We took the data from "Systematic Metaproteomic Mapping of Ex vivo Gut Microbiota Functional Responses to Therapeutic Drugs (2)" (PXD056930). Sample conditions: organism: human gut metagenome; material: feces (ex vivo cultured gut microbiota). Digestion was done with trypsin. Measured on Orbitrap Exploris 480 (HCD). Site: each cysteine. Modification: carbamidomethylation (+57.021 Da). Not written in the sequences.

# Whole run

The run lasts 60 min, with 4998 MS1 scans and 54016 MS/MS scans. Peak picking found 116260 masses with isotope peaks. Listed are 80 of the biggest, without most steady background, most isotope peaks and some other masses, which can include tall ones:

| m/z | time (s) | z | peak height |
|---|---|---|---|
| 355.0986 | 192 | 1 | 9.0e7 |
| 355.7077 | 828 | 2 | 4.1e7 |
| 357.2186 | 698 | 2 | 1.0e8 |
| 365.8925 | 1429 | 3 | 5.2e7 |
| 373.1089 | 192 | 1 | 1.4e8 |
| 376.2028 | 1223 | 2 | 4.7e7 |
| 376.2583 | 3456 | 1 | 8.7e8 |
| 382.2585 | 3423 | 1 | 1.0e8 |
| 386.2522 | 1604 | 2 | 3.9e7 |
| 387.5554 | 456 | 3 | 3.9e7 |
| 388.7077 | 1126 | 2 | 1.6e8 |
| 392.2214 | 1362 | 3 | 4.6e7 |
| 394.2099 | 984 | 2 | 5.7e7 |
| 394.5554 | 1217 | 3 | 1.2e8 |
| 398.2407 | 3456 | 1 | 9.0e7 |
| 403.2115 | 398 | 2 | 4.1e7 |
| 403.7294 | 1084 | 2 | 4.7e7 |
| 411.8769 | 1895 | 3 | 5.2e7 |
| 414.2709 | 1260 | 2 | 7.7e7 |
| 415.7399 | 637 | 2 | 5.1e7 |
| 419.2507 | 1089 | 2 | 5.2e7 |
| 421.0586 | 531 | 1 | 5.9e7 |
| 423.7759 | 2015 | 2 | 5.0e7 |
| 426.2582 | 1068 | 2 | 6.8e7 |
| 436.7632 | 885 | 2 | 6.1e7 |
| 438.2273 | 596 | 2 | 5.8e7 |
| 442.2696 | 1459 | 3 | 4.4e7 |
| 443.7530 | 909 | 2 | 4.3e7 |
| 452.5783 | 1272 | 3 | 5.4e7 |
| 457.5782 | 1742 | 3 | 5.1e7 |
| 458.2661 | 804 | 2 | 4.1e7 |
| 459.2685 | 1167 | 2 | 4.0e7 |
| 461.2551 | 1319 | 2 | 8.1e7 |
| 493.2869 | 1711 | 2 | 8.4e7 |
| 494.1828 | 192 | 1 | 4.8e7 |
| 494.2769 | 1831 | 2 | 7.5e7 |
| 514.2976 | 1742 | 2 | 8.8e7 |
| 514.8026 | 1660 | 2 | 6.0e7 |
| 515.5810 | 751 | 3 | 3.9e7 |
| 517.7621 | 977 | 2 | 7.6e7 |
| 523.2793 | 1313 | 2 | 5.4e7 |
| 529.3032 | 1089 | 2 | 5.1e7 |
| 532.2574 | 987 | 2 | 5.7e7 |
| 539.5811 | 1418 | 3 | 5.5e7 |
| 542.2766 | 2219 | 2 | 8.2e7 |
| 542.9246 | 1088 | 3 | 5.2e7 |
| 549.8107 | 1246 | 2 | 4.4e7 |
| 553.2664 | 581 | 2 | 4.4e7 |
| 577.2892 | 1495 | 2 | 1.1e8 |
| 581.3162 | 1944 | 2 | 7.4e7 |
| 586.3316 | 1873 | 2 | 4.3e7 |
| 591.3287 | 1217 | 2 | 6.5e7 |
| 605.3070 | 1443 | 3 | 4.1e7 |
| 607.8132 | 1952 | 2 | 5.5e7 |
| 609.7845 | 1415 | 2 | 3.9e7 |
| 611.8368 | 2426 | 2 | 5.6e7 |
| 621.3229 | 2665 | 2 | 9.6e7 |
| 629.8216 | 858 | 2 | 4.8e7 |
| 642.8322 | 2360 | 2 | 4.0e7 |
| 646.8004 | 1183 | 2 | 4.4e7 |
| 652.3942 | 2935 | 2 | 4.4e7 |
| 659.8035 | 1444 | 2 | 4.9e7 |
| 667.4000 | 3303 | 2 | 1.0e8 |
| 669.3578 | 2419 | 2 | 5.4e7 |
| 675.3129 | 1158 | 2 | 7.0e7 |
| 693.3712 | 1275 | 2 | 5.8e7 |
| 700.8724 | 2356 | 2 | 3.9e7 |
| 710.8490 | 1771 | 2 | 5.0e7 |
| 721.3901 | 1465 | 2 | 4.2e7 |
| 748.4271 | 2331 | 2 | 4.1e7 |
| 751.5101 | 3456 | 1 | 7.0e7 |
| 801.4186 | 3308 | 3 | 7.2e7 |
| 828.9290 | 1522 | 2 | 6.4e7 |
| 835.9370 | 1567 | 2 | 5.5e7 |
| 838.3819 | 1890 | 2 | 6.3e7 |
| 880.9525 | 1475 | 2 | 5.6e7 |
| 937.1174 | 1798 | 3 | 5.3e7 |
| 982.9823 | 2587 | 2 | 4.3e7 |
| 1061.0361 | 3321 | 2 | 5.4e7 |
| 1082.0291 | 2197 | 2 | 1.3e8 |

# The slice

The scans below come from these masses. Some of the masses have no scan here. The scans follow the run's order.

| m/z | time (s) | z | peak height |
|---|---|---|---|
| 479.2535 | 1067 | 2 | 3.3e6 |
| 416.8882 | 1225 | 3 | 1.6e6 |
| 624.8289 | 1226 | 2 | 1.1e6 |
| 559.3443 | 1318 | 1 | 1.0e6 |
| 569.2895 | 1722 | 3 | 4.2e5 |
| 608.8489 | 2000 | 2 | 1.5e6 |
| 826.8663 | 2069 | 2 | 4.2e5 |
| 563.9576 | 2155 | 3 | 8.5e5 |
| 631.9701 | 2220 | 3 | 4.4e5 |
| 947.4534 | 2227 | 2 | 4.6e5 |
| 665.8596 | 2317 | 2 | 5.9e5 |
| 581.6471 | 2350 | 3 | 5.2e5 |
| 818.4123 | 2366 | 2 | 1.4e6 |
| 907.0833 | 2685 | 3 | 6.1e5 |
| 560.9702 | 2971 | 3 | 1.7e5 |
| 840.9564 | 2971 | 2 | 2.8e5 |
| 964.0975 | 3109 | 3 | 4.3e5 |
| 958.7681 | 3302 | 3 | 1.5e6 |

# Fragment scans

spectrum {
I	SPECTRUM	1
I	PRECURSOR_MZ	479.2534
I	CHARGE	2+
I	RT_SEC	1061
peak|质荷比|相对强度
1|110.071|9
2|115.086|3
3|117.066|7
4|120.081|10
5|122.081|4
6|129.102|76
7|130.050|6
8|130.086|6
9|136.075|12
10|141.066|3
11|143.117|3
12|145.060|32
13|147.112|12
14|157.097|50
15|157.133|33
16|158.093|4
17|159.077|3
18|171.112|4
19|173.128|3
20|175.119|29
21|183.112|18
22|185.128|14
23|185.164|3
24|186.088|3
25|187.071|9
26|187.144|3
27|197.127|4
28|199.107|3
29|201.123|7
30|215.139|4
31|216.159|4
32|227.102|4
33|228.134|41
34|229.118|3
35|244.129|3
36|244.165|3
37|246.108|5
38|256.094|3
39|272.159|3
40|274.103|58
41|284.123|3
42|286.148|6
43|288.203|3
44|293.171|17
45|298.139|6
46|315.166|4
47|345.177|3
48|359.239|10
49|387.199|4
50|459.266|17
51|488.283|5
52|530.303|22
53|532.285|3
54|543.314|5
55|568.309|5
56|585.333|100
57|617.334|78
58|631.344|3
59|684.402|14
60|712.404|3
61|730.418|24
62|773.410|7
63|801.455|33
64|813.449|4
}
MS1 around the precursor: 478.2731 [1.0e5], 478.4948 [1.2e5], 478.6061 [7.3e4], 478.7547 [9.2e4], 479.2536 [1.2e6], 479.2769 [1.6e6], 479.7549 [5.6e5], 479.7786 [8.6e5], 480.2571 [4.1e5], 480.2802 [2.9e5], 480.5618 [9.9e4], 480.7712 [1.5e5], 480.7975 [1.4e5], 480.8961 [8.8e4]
Labelled peaks: a2 at 117.066, b2 at 145.060, y1-NH3 at 158.093, y1 at 175.119, a3 at 246.108, b3-H2O at 256.094, b3 at 274.103, y2 at 288.203, y5 2+ at 293.171, int PEA at 298.139, y3 at 359.239, y4 at 488.283, y5-NH3 at 568.309, y5 at 585.333, y6 at 684.402, y7 at 813.449
Leading candidate: SGEVPEAIR, probability 0.99

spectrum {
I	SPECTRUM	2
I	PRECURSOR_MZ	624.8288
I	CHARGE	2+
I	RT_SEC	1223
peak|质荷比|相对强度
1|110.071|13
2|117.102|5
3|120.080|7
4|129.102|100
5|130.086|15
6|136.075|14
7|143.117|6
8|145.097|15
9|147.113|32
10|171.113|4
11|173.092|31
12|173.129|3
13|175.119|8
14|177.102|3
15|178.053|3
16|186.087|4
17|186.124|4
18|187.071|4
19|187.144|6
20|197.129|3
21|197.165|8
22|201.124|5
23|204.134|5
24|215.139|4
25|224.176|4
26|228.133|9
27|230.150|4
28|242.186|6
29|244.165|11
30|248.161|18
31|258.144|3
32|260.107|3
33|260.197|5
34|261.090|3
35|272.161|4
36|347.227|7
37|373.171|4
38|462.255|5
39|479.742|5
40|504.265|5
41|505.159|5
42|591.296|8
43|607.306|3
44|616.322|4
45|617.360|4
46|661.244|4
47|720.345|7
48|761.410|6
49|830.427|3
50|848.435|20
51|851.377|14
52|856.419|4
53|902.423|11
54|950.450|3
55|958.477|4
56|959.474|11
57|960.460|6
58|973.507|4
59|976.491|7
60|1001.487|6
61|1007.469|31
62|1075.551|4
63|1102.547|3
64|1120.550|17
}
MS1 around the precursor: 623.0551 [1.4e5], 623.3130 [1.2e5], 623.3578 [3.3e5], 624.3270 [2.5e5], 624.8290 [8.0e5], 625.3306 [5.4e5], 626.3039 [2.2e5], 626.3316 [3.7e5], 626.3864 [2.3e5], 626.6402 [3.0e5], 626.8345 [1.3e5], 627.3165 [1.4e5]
Labelled peaks: y1-H2O at 129.102, y1-NH3 at 130.086, y1 at 147.113, b2-H2O at 224.176, y2-H2O at 230.150, b2 at 242.186, y2 at 248.161, y3 at 347.227, y4 at 462.255, int MEED at 505.159, y5 at 591.296, precursor-NH3 2+ at 616.322, y6 at 720.345, y7 at 851.377, b8 at 902.423, y8 at 950.450, b9 at 1001.487, y9 at 1007.469, b10 at 1102.547, y10 at 1120.550
Leading candidate: KLGVMEEDVTK, probability 0.99

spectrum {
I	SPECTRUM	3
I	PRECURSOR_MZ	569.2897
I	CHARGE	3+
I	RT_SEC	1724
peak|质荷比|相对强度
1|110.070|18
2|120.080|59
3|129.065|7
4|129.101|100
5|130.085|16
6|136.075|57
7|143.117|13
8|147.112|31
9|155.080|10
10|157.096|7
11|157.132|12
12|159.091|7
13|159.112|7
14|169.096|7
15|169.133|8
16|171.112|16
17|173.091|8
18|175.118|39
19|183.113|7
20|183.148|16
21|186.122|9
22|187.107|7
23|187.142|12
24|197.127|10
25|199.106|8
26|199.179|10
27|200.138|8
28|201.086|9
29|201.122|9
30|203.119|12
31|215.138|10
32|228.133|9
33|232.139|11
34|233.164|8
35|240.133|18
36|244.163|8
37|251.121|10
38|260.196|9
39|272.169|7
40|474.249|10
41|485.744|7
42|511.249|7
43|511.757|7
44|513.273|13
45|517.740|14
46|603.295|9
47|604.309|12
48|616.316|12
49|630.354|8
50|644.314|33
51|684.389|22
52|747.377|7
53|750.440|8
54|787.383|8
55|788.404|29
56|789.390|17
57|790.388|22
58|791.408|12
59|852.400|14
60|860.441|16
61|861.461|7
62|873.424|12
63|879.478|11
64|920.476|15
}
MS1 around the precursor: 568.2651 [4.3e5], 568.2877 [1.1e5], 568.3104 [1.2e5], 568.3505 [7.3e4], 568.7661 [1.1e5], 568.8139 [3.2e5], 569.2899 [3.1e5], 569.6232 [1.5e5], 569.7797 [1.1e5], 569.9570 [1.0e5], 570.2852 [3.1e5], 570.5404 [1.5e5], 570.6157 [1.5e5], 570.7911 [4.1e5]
Labelled peaks: y1 at 175.118, y3-H2O 2+ at 186.122, y8-H2O 2+ at 474.249, b4 at 513.273, b5 at 644.314, y7-CH4SO at 788.404, y7 at 852.400
Leading candidate: IRENMPIGCM[Oxidation]VTLR, probability 0.90

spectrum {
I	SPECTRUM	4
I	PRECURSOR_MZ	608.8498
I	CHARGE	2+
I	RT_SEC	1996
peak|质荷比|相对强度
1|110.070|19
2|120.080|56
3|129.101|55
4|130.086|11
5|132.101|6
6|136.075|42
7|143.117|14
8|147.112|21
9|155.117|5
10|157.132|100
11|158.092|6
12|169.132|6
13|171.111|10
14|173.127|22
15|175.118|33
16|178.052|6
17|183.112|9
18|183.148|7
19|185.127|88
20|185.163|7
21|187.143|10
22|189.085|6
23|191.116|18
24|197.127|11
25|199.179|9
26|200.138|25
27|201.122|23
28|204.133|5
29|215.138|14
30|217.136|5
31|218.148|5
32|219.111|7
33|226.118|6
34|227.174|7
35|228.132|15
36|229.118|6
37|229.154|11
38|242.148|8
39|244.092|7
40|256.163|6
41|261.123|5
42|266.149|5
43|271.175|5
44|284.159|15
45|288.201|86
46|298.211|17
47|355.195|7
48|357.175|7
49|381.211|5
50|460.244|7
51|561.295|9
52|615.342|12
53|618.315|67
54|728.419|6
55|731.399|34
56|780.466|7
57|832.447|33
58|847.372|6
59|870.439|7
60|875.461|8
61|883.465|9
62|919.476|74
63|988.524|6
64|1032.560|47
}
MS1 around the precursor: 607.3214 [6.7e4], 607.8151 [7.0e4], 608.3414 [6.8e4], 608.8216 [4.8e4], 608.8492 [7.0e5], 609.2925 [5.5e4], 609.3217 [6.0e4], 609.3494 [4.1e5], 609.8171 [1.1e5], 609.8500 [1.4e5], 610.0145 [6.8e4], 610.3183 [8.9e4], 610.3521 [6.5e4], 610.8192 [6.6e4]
Labelled peaks: int LG-CO at 143.117, a2 at 157.132, y1-NH3 at 158.092, int LG at 171.111, int LS-CO at 173.127, y1 at 175.118, int LS-H2O at 183.112, b2 at 185.127, int TL-CO at 187.143, int ST at 189.085, int TL-H2O at 197.127, int IL-CO at 199.179, int LS at 201.122, int TL at 215.138, int IL at 227.174, int DI at 229.118, y2-NH3 at 271.175, y2 at 288.201, b3 at 298.211, y4 at 460.244, y5 at 561.295, y6 at 618.315, y7 at 731.399, y8 at 832.447, y9 at 919.476, y10 at 1032.560
Leading candidate: AILSTLGTGDIR, probability 0.99

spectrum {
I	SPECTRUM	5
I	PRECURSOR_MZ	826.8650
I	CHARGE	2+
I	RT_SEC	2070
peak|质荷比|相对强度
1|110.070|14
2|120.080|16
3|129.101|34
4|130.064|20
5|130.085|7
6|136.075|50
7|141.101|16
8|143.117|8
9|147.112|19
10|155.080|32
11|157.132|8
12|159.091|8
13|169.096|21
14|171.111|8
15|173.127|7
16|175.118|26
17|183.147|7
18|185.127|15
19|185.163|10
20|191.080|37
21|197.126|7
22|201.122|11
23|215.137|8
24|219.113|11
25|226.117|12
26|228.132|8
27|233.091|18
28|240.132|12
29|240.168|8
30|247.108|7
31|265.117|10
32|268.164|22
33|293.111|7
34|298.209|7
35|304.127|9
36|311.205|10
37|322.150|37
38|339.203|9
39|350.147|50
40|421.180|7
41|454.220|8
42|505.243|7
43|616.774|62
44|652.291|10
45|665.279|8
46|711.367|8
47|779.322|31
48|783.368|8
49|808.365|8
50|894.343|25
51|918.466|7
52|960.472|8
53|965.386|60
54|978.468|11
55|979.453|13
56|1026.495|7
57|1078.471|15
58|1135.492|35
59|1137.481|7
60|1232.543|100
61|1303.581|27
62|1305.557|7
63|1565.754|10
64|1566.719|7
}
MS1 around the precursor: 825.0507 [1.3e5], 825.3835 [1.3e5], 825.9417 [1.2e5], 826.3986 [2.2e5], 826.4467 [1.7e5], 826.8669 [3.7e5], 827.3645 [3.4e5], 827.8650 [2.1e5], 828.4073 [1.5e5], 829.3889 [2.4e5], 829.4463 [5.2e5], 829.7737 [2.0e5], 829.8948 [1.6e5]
Labelled peaks: imm Y at 136.075, int AP-CO at 141.101, int GI-CO at 143.117, int PG at 155.080, int IA-CO at 157.132, imm W at 159.091, int AP at 169.096, int GI at 171.111, y1 at 175.118, int IA at 185.127, int APG at 226.117, int PGI at 268.164, a2 at 322.150, int APGI at 339.203, b2 at 350.147, b3 at 421.180, y11 2+ at 616.774, y12 2+ at 652.291, y5 at 665.279, y6 at 779.322, y7 at 894.343, y8 at 965.386, y9 at 1078.471, y10 at 1135.492, y11 at 1232.543, y12 at 1303.581
Leading candidate: YWAPGIADNCCGLR, probability 0.99

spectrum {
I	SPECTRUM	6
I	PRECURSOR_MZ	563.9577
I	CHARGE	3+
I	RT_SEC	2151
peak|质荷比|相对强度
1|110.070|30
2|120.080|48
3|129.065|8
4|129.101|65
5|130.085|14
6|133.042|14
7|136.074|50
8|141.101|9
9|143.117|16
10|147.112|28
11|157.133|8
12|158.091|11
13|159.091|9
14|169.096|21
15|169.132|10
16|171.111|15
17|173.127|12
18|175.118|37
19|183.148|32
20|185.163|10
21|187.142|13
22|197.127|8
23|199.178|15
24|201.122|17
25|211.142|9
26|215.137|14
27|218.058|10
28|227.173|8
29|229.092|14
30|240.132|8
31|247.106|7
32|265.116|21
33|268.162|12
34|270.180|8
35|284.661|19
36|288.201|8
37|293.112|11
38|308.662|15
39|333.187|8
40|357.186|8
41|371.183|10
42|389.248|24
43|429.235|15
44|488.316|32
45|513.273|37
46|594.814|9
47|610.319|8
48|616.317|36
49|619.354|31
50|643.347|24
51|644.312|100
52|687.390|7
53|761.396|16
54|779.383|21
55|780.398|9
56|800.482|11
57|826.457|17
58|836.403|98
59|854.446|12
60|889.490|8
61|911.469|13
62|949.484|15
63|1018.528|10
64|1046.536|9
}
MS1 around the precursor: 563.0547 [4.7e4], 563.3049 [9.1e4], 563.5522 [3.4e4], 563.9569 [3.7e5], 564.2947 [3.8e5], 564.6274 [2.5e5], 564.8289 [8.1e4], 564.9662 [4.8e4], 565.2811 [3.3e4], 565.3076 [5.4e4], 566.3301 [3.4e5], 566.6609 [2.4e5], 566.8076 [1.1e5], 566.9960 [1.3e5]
Compared with scan 3, the neutral mass is about 16.00 Da lighter. The peaks in common include scan 3's b4, b5 and y1. Shifted by that mass: scan 3's y7 to 836.403.
Labelled peaks: imm C(cam) at 133.042, y1-NH3 at 158.091, y1 at 175.118, int PIG at 268.162, y2 at 288.201, b6 2+ at 371.183, y3 at 389.248, y4 at 488.316, b4 at 513.273, a5 at 616.317, y5 at 619.354, b5 at 644.312, y6 at 779.383, a7 at 826.457, y7 at 836.403, b7 at 854.446, b8 at 911.469, y8 at 949.484, y9 at 1046.536
Leading candidate: IRENMPIGCMVTLR, probability 0.99

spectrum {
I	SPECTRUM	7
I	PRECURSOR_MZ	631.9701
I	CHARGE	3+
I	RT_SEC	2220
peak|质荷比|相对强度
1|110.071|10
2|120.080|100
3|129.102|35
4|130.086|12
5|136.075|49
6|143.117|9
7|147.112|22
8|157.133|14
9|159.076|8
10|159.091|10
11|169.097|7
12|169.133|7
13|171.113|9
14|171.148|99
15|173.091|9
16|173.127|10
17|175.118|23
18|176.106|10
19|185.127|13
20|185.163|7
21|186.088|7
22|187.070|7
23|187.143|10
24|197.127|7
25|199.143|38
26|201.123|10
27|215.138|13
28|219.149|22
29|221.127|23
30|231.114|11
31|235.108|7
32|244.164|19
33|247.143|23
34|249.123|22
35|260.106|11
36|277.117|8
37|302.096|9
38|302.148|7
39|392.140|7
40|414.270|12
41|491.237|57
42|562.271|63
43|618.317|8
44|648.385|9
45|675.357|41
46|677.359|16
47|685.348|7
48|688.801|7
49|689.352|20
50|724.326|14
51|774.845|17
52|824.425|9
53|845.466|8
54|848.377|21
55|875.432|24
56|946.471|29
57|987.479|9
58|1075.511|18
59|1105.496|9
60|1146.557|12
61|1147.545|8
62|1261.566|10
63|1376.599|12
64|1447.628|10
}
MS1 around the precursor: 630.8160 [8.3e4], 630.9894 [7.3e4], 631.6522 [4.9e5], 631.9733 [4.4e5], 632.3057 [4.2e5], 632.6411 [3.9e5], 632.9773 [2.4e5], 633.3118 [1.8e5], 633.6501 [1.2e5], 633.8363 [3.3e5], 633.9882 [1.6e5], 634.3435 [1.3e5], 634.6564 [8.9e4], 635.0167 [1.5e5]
Labelled peaks: imm F at 120.080, y1-H2O at 129.102, y1-NH3 at 130.086, y1 at 147.112, int AD-CO at 159.076, imm W at 159.091, a2 at 171.148, int TA at 173.091, int AD at 187.070, b2 at 199.143, int FT-CO at 221.127, int FT at 249.123, int ADD at 302.096, y5 at 618.317, y12 2+ at 688.801, y6 at 689.352, y13 2+ at 724.326, y14 2+ at 774.845, y15 2+ at 848.377, y7 at 875.432, y8 at 946.471, y9 at 1075.511, y10 at 1146.557, y11 at 1261.566, y12 at 1376.599, y13 at 1447.628
Leading candidate: VVFTADDAEAWAERGEK, probability 0.99
Likely co-fragmented peptide: VFMQPASEGTGIIAGGAMR (3+), giving y1 at 175.118, b2 at 247.143, y5 at 491.237, y6 at 562.271, y7 at 675.357, y9 at 845.466, b11 at 1105.496

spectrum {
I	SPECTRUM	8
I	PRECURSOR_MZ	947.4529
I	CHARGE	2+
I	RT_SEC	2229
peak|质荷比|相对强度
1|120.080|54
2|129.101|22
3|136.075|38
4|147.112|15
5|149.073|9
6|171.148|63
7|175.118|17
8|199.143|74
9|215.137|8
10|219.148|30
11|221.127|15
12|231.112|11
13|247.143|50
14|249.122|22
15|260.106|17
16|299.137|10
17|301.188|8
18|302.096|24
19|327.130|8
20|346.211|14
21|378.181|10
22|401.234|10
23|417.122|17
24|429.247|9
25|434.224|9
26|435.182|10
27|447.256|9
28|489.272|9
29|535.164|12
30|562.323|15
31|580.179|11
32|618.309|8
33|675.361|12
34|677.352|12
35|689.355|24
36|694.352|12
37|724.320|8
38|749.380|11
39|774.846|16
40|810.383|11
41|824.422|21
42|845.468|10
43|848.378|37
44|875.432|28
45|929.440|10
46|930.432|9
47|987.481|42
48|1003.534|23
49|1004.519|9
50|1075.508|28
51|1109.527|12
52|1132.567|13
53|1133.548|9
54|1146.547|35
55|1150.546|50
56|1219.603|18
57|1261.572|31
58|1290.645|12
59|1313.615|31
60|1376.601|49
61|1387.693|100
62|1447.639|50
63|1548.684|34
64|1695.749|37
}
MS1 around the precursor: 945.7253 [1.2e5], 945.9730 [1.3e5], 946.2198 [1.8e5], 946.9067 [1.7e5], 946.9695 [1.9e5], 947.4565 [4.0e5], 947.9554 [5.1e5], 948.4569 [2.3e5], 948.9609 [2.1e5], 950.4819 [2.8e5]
Same neutral mass as scan 7, in a different charge state and at about the same time. The peaks in common include that scan's y9, y10, y11, y12, y13, y13 2+, y14 2+ and y15 2+.
Labelled peaks: imm F at 120.080, y1-H2O at 129.101, y1 at 147.112, a2 at 171.148, b2 at 199.143, int FT-CO at 221.127, int FT-H2O at 231.112, int FT at 249.122, int ADD at 302.096, b3 at 346.211, b4-H2O at 429.247, int FTAD at 435.182, b4 at 447.256, y4 at 489.272, y6 at 689.355, y13 2+ at 724.320, y14 2+ at 774.846, y15 2+ at 848.378, y7 at 875.432, y8-NH3 at 929.440, y9 at 1075.508, y10 at 1146.547, y11 at 1261.572, y12 at 1376.601, y13 at 1447.639, y14 at 1548.684, y15 at 1695.749
Leading candidate: VVFTADDAEAWAERGEK, probability 0.99
Likely co-fragmented peptide: VFMQPASEGTGIIAGGAMR (2+), giving y1 at 175.118, b2 at 247.143, b3 at 378.181, y7 at 675.361, y11 at 1003.534, y12 at 1132.567, y13 at 1219.603, y14 at 1290.645, y15 at 1387.693

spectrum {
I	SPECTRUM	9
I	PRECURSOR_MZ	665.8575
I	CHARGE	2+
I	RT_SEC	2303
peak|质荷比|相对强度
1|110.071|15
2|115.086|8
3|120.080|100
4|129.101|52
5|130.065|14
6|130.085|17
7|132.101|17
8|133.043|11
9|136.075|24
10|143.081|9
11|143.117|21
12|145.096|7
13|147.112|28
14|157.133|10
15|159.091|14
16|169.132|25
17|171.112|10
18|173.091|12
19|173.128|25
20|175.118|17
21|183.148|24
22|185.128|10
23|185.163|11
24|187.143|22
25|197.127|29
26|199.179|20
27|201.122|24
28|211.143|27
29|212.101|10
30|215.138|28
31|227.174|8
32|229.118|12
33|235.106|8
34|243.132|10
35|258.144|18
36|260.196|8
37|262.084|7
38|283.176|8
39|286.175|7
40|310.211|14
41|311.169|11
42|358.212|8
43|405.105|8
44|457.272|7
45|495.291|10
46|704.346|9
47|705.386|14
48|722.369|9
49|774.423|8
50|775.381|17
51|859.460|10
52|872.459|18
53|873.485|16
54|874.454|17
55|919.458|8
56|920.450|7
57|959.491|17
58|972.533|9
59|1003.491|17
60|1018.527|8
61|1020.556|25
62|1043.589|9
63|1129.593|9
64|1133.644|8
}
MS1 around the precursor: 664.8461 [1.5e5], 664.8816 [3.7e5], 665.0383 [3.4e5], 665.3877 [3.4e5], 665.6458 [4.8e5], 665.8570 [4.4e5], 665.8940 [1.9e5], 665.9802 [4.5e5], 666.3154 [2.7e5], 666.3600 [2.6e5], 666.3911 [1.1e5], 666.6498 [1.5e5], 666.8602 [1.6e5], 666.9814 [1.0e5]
Labelled peaks: y1-H2O at 129.101, y1-NH3 at 130.085, y1 at 147.112, a2 at 187.143, b2-H2O at 197.127, b2 at 215.138, y2-H2O at 258.144, b3-H2O at 310.211, b4 at 457.272, y6 at 704.346, y7 at 775.381, y8 at 874.454, y9 at 1003.491
Leading candidate: LTIEVAAEDLEK, probability 0.99

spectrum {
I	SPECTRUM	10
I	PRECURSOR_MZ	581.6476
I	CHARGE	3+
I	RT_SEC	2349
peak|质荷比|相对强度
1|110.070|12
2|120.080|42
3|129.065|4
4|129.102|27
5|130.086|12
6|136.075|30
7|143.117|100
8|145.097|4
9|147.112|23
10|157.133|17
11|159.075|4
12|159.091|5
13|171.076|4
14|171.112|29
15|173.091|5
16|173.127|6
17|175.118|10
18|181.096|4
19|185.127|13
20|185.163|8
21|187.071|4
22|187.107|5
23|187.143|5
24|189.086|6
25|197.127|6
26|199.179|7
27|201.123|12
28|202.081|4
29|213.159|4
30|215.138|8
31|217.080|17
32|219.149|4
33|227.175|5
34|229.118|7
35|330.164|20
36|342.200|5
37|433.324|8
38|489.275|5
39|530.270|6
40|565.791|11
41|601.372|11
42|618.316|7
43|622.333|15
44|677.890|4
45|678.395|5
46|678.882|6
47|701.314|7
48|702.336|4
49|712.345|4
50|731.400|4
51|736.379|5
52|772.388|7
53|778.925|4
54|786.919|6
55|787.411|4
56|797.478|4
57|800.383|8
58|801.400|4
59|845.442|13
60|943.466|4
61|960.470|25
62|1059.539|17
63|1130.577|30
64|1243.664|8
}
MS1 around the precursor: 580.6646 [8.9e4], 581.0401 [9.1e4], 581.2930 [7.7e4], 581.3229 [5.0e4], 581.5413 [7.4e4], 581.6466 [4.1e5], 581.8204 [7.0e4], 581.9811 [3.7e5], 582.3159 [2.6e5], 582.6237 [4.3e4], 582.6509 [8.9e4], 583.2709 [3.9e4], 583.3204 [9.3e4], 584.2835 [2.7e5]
Labelled peaks: y1-H2O at 129.102, y1-NH3 at 130.086, a2 at 143.117, y1 at 147.112, int IA-CO at 157.133, int GE-CO at 159.075, b2 at 171.112, int IA at 185.127, int GE at 187.071, int IT-CO at 187.143, int TD-CO at 189.086, int IT-H2O at 197.127, int II-CO at 199.179, int DI-CO at 201.123, int IT at 215.138, int TD at 217.080, int II at 227.175, int DI at 229.118, int ITD at 330.164, int DII at 342.200, y4 at 489.275, y9 2+ at 530.270, y10 2+ at 565.791, y5 at 618.316, y11 2+ at 622.333, y6 at 731.400, y7 at 845.442, y8 at 960.470, y9 at 1059.539, y10 at 1130.577, y11 at 1243.664
Leading candidate: GITDIIAVDNLERGEK, probability 0.99

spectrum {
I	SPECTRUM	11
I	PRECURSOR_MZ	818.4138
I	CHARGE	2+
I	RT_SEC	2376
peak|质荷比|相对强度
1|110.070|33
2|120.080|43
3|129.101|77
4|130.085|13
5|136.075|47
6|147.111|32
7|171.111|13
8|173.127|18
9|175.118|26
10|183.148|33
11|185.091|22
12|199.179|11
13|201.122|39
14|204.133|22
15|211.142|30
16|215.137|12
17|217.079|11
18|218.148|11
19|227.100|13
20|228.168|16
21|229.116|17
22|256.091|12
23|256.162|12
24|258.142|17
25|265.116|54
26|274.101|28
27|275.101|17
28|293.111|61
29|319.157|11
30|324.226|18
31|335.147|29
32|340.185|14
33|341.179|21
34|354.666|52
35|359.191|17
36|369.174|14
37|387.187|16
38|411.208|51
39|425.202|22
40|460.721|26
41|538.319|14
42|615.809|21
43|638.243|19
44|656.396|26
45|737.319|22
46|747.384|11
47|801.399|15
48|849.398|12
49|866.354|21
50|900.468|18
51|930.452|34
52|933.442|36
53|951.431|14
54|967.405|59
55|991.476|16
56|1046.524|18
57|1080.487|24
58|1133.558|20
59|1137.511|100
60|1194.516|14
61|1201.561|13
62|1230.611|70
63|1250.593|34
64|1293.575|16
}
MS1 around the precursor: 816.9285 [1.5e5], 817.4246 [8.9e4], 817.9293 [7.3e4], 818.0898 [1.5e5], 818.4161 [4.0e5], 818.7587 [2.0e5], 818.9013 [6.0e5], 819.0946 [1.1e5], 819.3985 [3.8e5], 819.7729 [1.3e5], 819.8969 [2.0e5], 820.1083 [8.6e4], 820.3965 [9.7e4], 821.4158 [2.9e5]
Labelled peaks: y1-H2O at 129.101, y1-NH3 at 130.085, imm Y at 136.075, y1 at 147.111, int SIG at 258.142, a2 at 265.116, b2-H2O at 275.101, b2 at 293.111, y12 2+ at 615.809, y7 at 747.384, y9 at 933.442, y10 at 1046.524, y11 at 1133.558, y12 at 1230.611
Leading candidate: EYIPSIGEGIEEATK, probability 0.90
Likely co-fragmented peptide: ESGLLGLTEVTSDCR (2+), giving y1 at 175.118, b2 at 217.079, b3 at 274.101, y2 at 335.147, y6 at 737.319, y7 at 866.354, y8 at 967.405, y9 at 1080.487, y10 at 1137.511, y11 at 1250.593

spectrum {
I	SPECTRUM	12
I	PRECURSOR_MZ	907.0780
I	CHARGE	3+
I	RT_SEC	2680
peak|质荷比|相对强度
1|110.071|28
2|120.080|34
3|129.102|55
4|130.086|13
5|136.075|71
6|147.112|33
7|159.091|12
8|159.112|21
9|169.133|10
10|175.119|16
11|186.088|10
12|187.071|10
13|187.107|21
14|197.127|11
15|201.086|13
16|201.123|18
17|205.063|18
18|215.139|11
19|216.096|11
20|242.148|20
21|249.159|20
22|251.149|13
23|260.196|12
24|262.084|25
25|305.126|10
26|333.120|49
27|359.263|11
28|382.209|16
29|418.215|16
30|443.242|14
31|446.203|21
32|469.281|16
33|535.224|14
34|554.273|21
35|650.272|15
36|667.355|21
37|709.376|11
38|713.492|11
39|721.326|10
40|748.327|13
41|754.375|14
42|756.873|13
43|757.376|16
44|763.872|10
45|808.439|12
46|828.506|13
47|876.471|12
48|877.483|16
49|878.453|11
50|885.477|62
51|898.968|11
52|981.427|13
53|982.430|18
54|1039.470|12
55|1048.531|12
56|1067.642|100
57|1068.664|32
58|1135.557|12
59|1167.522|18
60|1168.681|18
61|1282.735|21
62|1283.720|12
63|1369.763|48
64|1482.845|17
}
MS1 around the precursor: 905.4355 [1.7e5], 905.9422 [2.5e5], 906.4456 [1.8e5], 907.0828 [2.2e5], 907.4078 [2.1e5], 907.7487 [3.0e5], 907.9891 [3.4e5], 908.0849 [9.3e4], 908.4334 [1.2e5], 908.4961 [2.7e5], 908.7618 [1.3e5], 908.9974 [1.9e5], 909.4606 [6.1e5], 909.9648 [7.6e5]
Labelled peaks: imm H at 110.071, imm F at 120.080, imm Y at 136.075, a2 at 159.112, b2 at 187.107, y2-H2O at 201.123, y8 2+ at 443.242, y4 at 469.281, int PNDHA at 535.224, int PTAFH at 554.273, int PTAFHL at 667.355, b7 at 721.326, y8 at 885.477, b9 at 982.430, b10 at 1039.470, y9 at 1048.531, y10 at 1135.557, b11 at 1167.522
Leading candidate: VSPNDHANFGQSTNDSYPTAFHLSL, probability 0.90

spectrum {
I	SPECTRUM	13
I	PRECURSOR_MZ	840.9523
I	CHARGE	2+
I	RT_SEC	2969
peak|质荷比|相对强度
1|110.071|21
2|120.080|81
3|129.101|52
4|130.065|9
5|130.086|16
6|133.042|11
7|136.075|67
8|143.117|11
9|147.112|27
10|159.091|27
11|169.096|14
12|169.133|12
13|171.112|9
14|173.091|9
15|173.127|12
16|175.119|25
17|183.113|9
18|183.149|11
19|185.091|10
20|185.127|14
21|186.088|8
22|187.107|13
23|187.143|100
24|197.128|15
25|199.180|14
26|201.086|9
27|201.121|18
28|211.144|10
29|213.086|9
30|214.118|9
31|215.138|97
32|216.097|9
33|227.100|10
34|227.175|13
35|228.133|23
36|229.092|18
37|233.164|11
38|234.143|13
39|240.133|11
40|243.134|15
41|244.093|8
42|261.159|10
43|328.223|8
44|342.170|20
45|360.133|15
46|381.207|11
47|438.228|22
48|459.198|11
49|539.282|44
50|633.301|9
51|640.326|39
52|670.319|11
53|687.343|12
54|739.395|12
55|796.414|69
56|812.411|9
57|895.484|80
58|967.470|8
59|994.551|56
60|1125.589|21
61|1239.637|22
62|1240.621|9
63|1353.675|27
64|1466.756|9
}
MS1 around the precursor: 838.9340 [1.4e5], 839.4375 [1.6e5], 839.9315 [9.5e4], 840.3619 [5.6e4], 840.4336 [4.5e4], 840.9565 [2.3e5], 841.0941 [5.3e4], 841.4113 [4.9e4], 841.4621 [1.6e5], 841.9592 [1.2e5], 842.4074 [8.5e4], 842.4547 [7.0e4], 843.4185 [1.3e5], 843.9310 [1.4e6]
Labelled peaks: imm F at 120.080, y1-H2O at 129.101, y1-NH3 at 130.086, y1 at 147.112, int VT-CO at 173.127, int VT-H2O at 183.113, a2 at 187.143, b2-H2O at 197.128, int LI-CO at 199.180, int VT at 201.121, b2 at 215.138, int LI at 227.175, int IN at 228.133, int NN at 229.092, y2 at 234.143, b3 at 328.223, int NNM at 360.133, y3 at 381.207, y4 at 438.228, int NNMV at 459.198, y5 at 539.282, y6 at 640.326, b6-NH3 at 670.319, b6 at 687.343, y7 at 739.395, y8 at 796.414, y9 at 895.484, y10 at 994.551, y11 at 1125.589, y12 at 1239.637, y13 at 1353.675, y14 at 1466.756
Leading candidate: TLINNMVVGVTTGFSK, probability 0.99

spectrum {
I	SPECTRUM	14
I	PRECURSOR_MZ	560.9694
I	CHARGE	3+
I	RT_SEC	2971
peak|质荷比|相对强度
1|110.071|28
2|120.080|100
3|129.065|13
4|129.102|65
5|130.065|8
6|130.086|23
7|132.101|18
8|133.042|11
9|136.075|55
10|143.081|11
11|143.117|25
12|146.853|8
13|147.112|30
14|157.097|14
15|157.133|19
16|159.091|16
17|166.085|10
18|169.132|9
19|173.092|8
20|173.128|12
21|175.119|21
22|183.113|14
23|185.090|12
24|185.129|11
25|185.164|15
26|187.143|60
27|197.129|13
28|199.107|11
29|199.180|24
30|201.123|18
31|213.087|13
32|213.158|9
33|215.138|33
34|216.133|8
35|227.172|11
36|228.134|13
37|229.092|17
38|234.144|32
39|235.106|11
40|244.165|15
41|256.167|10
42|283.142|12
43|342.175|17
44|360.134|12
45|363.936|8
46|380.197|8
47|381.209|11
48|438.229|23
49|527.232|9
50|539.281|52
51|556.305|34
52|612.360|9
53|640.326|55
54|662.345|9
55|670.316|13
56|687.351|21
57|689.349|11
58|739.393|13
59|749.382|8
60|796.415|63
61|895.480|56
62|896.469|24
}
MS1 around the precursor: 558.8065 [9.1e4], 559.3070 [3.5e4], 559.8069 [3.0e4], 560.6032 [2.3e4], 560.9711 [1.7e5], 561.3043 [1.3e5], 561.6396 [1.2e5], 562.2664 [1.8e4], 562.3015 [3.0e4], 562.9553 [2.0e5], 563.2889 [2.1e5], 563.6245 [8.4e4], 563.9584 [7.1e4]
The same neutral mass as scan 13, in a different charge state and at about the same time. Shared peaks include scan 13's y2, y3, y4, y5, y6, y7, y8 and y9.
Labelled peaks: imm F at 120.080, y1-H2O at 129.102, y1-NH3 at 130.086, y1 at 147.112, int VG at 157.097, int VT-CO at 173.128, int VT-H2O at 183.113, a2 at 187.143, b2-H2O at 197.129, int LI-CO at 199.180, int VT at 201.123, b2 at 215.138, y2-H2O at 216.133, int LI at 227.172, int IN at 228.134, int NN at 229.092, y2 at 234.144, int FS at 235.106, int INN at 342.175, int NNM at 360.134, y3 at 381.209, y4 at 438.229, y5 at 539.281, b5 at 556.305, y6 at 640.326, b6-NH3 at 670.316, b6 at 687.351, y7 at 739.393, y8 at 796.415, y9 at 895.480
Leading candidate: TLINNMVVGVTTGFSK, probability 0.99

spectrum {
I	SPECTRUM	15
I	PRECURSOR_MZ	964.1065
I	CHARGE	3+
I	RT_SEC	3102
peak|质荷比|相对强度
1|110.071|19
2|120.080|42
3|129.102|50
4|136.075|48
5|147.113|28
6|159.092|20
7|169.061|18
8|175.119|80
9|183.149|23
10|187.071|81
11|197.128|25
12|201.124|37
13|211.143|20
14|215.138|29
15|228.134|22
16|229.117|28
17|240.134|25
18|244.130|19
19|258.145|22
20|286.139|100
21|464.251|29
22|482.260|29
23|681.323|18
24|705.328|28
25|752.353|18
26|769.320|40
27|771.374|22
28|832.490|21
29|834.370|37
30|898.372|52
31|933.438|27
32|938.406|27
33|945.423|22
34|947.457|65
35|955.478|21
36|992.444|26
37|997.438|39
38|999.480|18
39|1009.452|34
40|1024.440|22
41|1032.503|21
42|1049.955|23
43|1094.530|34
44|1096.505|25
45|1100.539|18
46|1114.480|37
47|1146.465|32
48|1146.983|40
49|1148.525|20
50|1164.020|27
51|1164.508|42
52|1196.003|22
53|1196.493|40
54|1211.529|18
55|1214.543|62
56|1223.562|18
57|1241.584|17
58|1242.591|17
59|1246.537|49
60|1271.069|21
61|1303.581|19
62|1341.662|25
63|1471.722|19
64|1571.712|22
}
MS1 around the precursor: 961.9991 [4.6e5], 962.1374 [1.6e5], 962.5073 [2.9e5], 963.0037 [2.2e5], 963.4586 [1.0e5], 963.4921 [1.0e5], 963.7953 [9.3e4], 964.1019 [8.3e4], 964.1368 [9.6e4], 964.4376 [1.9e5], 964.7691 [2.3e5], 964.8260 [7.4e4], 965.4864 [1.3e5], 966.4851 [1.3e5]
Labelled peaks: imm F at 120.080, b2-H2O at 169.061, y1 at 175.119, b2 at 187.071, a3 at 258.145, b3 at 286.139, b5-H2O at 482.260, y6-CH4SO at 705.328, y6 at 769.320, y7-CH4SO at 834.370, y7 at 898.372, y8-CH4SO at 933.438, y16 2+ at 945.423, y18-CH4SO 2+ at 992.444, y8 at 997.438, y18 2+ at 1024.440, y9-CH4SO at 1032.503, y9 at 1096.505, y20-CH4SO 2+ at 1114.480, y20 2+ at 1146.465, y21-CH4SO 2+ at 1164.020, y21 2+ at 1196.003, y10 at 1211.529, y22-CH4SO 2+ at 1214.543, y22 2+ at 1246.537
Leading candidate: EGVITVEDGTGLEDELDVVEGM[Oxidation]QFDR with a sodium ion in place of a proton (+21.982 Da) (unlocalised), probability 0.90

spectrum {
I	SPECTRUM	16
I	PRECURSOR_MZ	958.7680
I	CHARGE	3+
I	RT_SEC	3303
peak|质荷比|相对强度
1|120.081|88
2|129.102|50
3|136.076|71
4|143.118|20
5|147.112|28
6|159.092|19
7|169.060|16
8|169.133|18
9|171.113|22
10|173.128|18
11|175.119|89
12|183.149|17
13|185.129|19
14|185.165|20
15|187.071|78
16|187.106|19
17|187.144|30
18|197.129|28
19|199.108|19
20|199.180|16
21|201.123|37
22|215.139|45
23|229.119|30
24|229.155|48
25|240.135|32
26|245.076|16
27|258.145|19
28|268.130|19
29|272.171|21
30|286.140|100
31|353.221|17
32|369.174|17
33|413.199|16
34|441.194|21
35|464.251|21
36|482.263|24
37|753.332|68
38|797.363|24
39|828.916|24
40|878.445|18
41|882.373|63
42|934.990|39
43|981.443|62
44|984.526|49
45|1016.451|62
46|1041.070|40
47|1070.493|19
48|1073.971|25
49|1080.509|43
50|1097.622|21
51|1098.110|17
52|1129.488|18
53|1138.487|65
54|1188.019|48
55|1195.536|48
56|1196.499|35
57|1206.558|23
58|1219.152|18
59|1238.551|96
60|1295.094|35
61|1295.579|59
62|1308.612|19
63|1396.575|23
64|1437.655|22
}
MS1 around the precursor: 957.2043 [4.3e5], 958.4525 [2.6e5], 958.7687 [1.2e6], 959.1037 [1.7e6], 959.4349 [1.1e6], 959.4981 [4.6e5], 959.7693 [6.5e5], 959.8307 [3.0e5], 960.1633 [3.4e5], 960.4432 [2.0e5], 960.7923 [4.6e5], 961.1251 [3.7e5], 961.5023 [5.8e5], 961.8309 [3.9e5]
Relative to scan 15, this peptide measures about 16.02 Da lighter. Shared peaks include that scan's b2, b3 and y1. Moved by the same mass, divided by the ion's charge: that scan's y7 to 882.373, y8 to 981.443, y9 to 1080.509, y10 to 1195.536, y18 2+ to 1016.451.
Labelled peaks: imm F at 120.081, int GL-CO at 143.118, b2-H2O at 169.060, int GL at 171.113, int TV-CO at 173.128, y1 at 175.119, b2 at 187.071, int IT-CO at 187.144, int IT-H2O at 197.129, int TV at 201.123, int IT at 215.139, int VE at 229.119, int ED at 245.076, a3 at 258.145, b3-H2O at 268.130, b3 at 286.140, b5-H2O at 482.263, y6 at 753.332, y7 at 882.373, y8 at 981.443, y18 2+ at 1016.451, y19 2+ at 1073.971, y9 at 1080.509, y20-H2O 2+ at 1129.488, y20 2+ at 1138.487, y21 2+ at 1188.019, y10 at 1195.536, y22 2+ at 1238.551, y23 2+ at 1295.094, y11 at 1308.612, b14 at 1437.655
Leading candidate: EGVITVEDGTGLEDELDVVEGMQFDR + a sodium ion in place of a proton (+21.982 Da) (site open), probability 0.90

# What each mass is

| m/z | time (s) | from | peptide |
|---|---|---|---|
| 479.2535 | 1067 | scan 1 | SGEVPEAIR |
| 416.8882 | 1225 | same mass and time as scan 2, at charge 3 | KLGVMEEDVTK |
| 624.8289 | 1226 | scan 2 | KLGVMEEDVTK |
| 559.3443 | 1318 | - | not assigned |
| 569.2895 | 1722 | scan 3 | IRENMPIGCM[Oxidation]VTLR |
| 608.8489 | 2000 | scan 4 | AILSTLGTGDIR |
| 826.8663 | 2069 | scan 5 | YWAPGIADNCCGLR |
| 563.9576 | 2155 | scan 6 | IRENMPIGCMVTLR |
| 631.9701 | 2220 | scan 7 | VVFTADDAEAWAERGEK |
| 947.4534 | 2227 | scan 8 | VVFTADDAEAWAERGEK |
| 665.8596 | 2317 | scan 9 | LTIEVAAEDLEK |
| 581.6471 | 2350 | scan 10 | GITDIIAVDNLERGEK |
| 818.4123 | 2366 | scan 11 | EYIPSIGEGIEEATK |
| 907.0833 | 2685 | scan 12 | VSPNDHANFGQSTNDSYPTAFHLSL |
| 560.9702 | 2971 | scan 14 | TLINNMVVGVTTGFSK |
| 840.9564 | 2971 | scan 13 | TLINNMVVGVTTGFSK |
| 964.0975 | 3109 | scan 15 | EGVITVEDGTGLEDELDVVEGM[Oxidation]QFDR plus a sodium ion in place of a proton (+21.982 Da), site not determined |
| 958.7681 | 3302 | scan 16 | EGVITVEDGTGLEDELDVVEGMQFDR + a sodium ion in place of a proton (+21.982 Da) (site open) |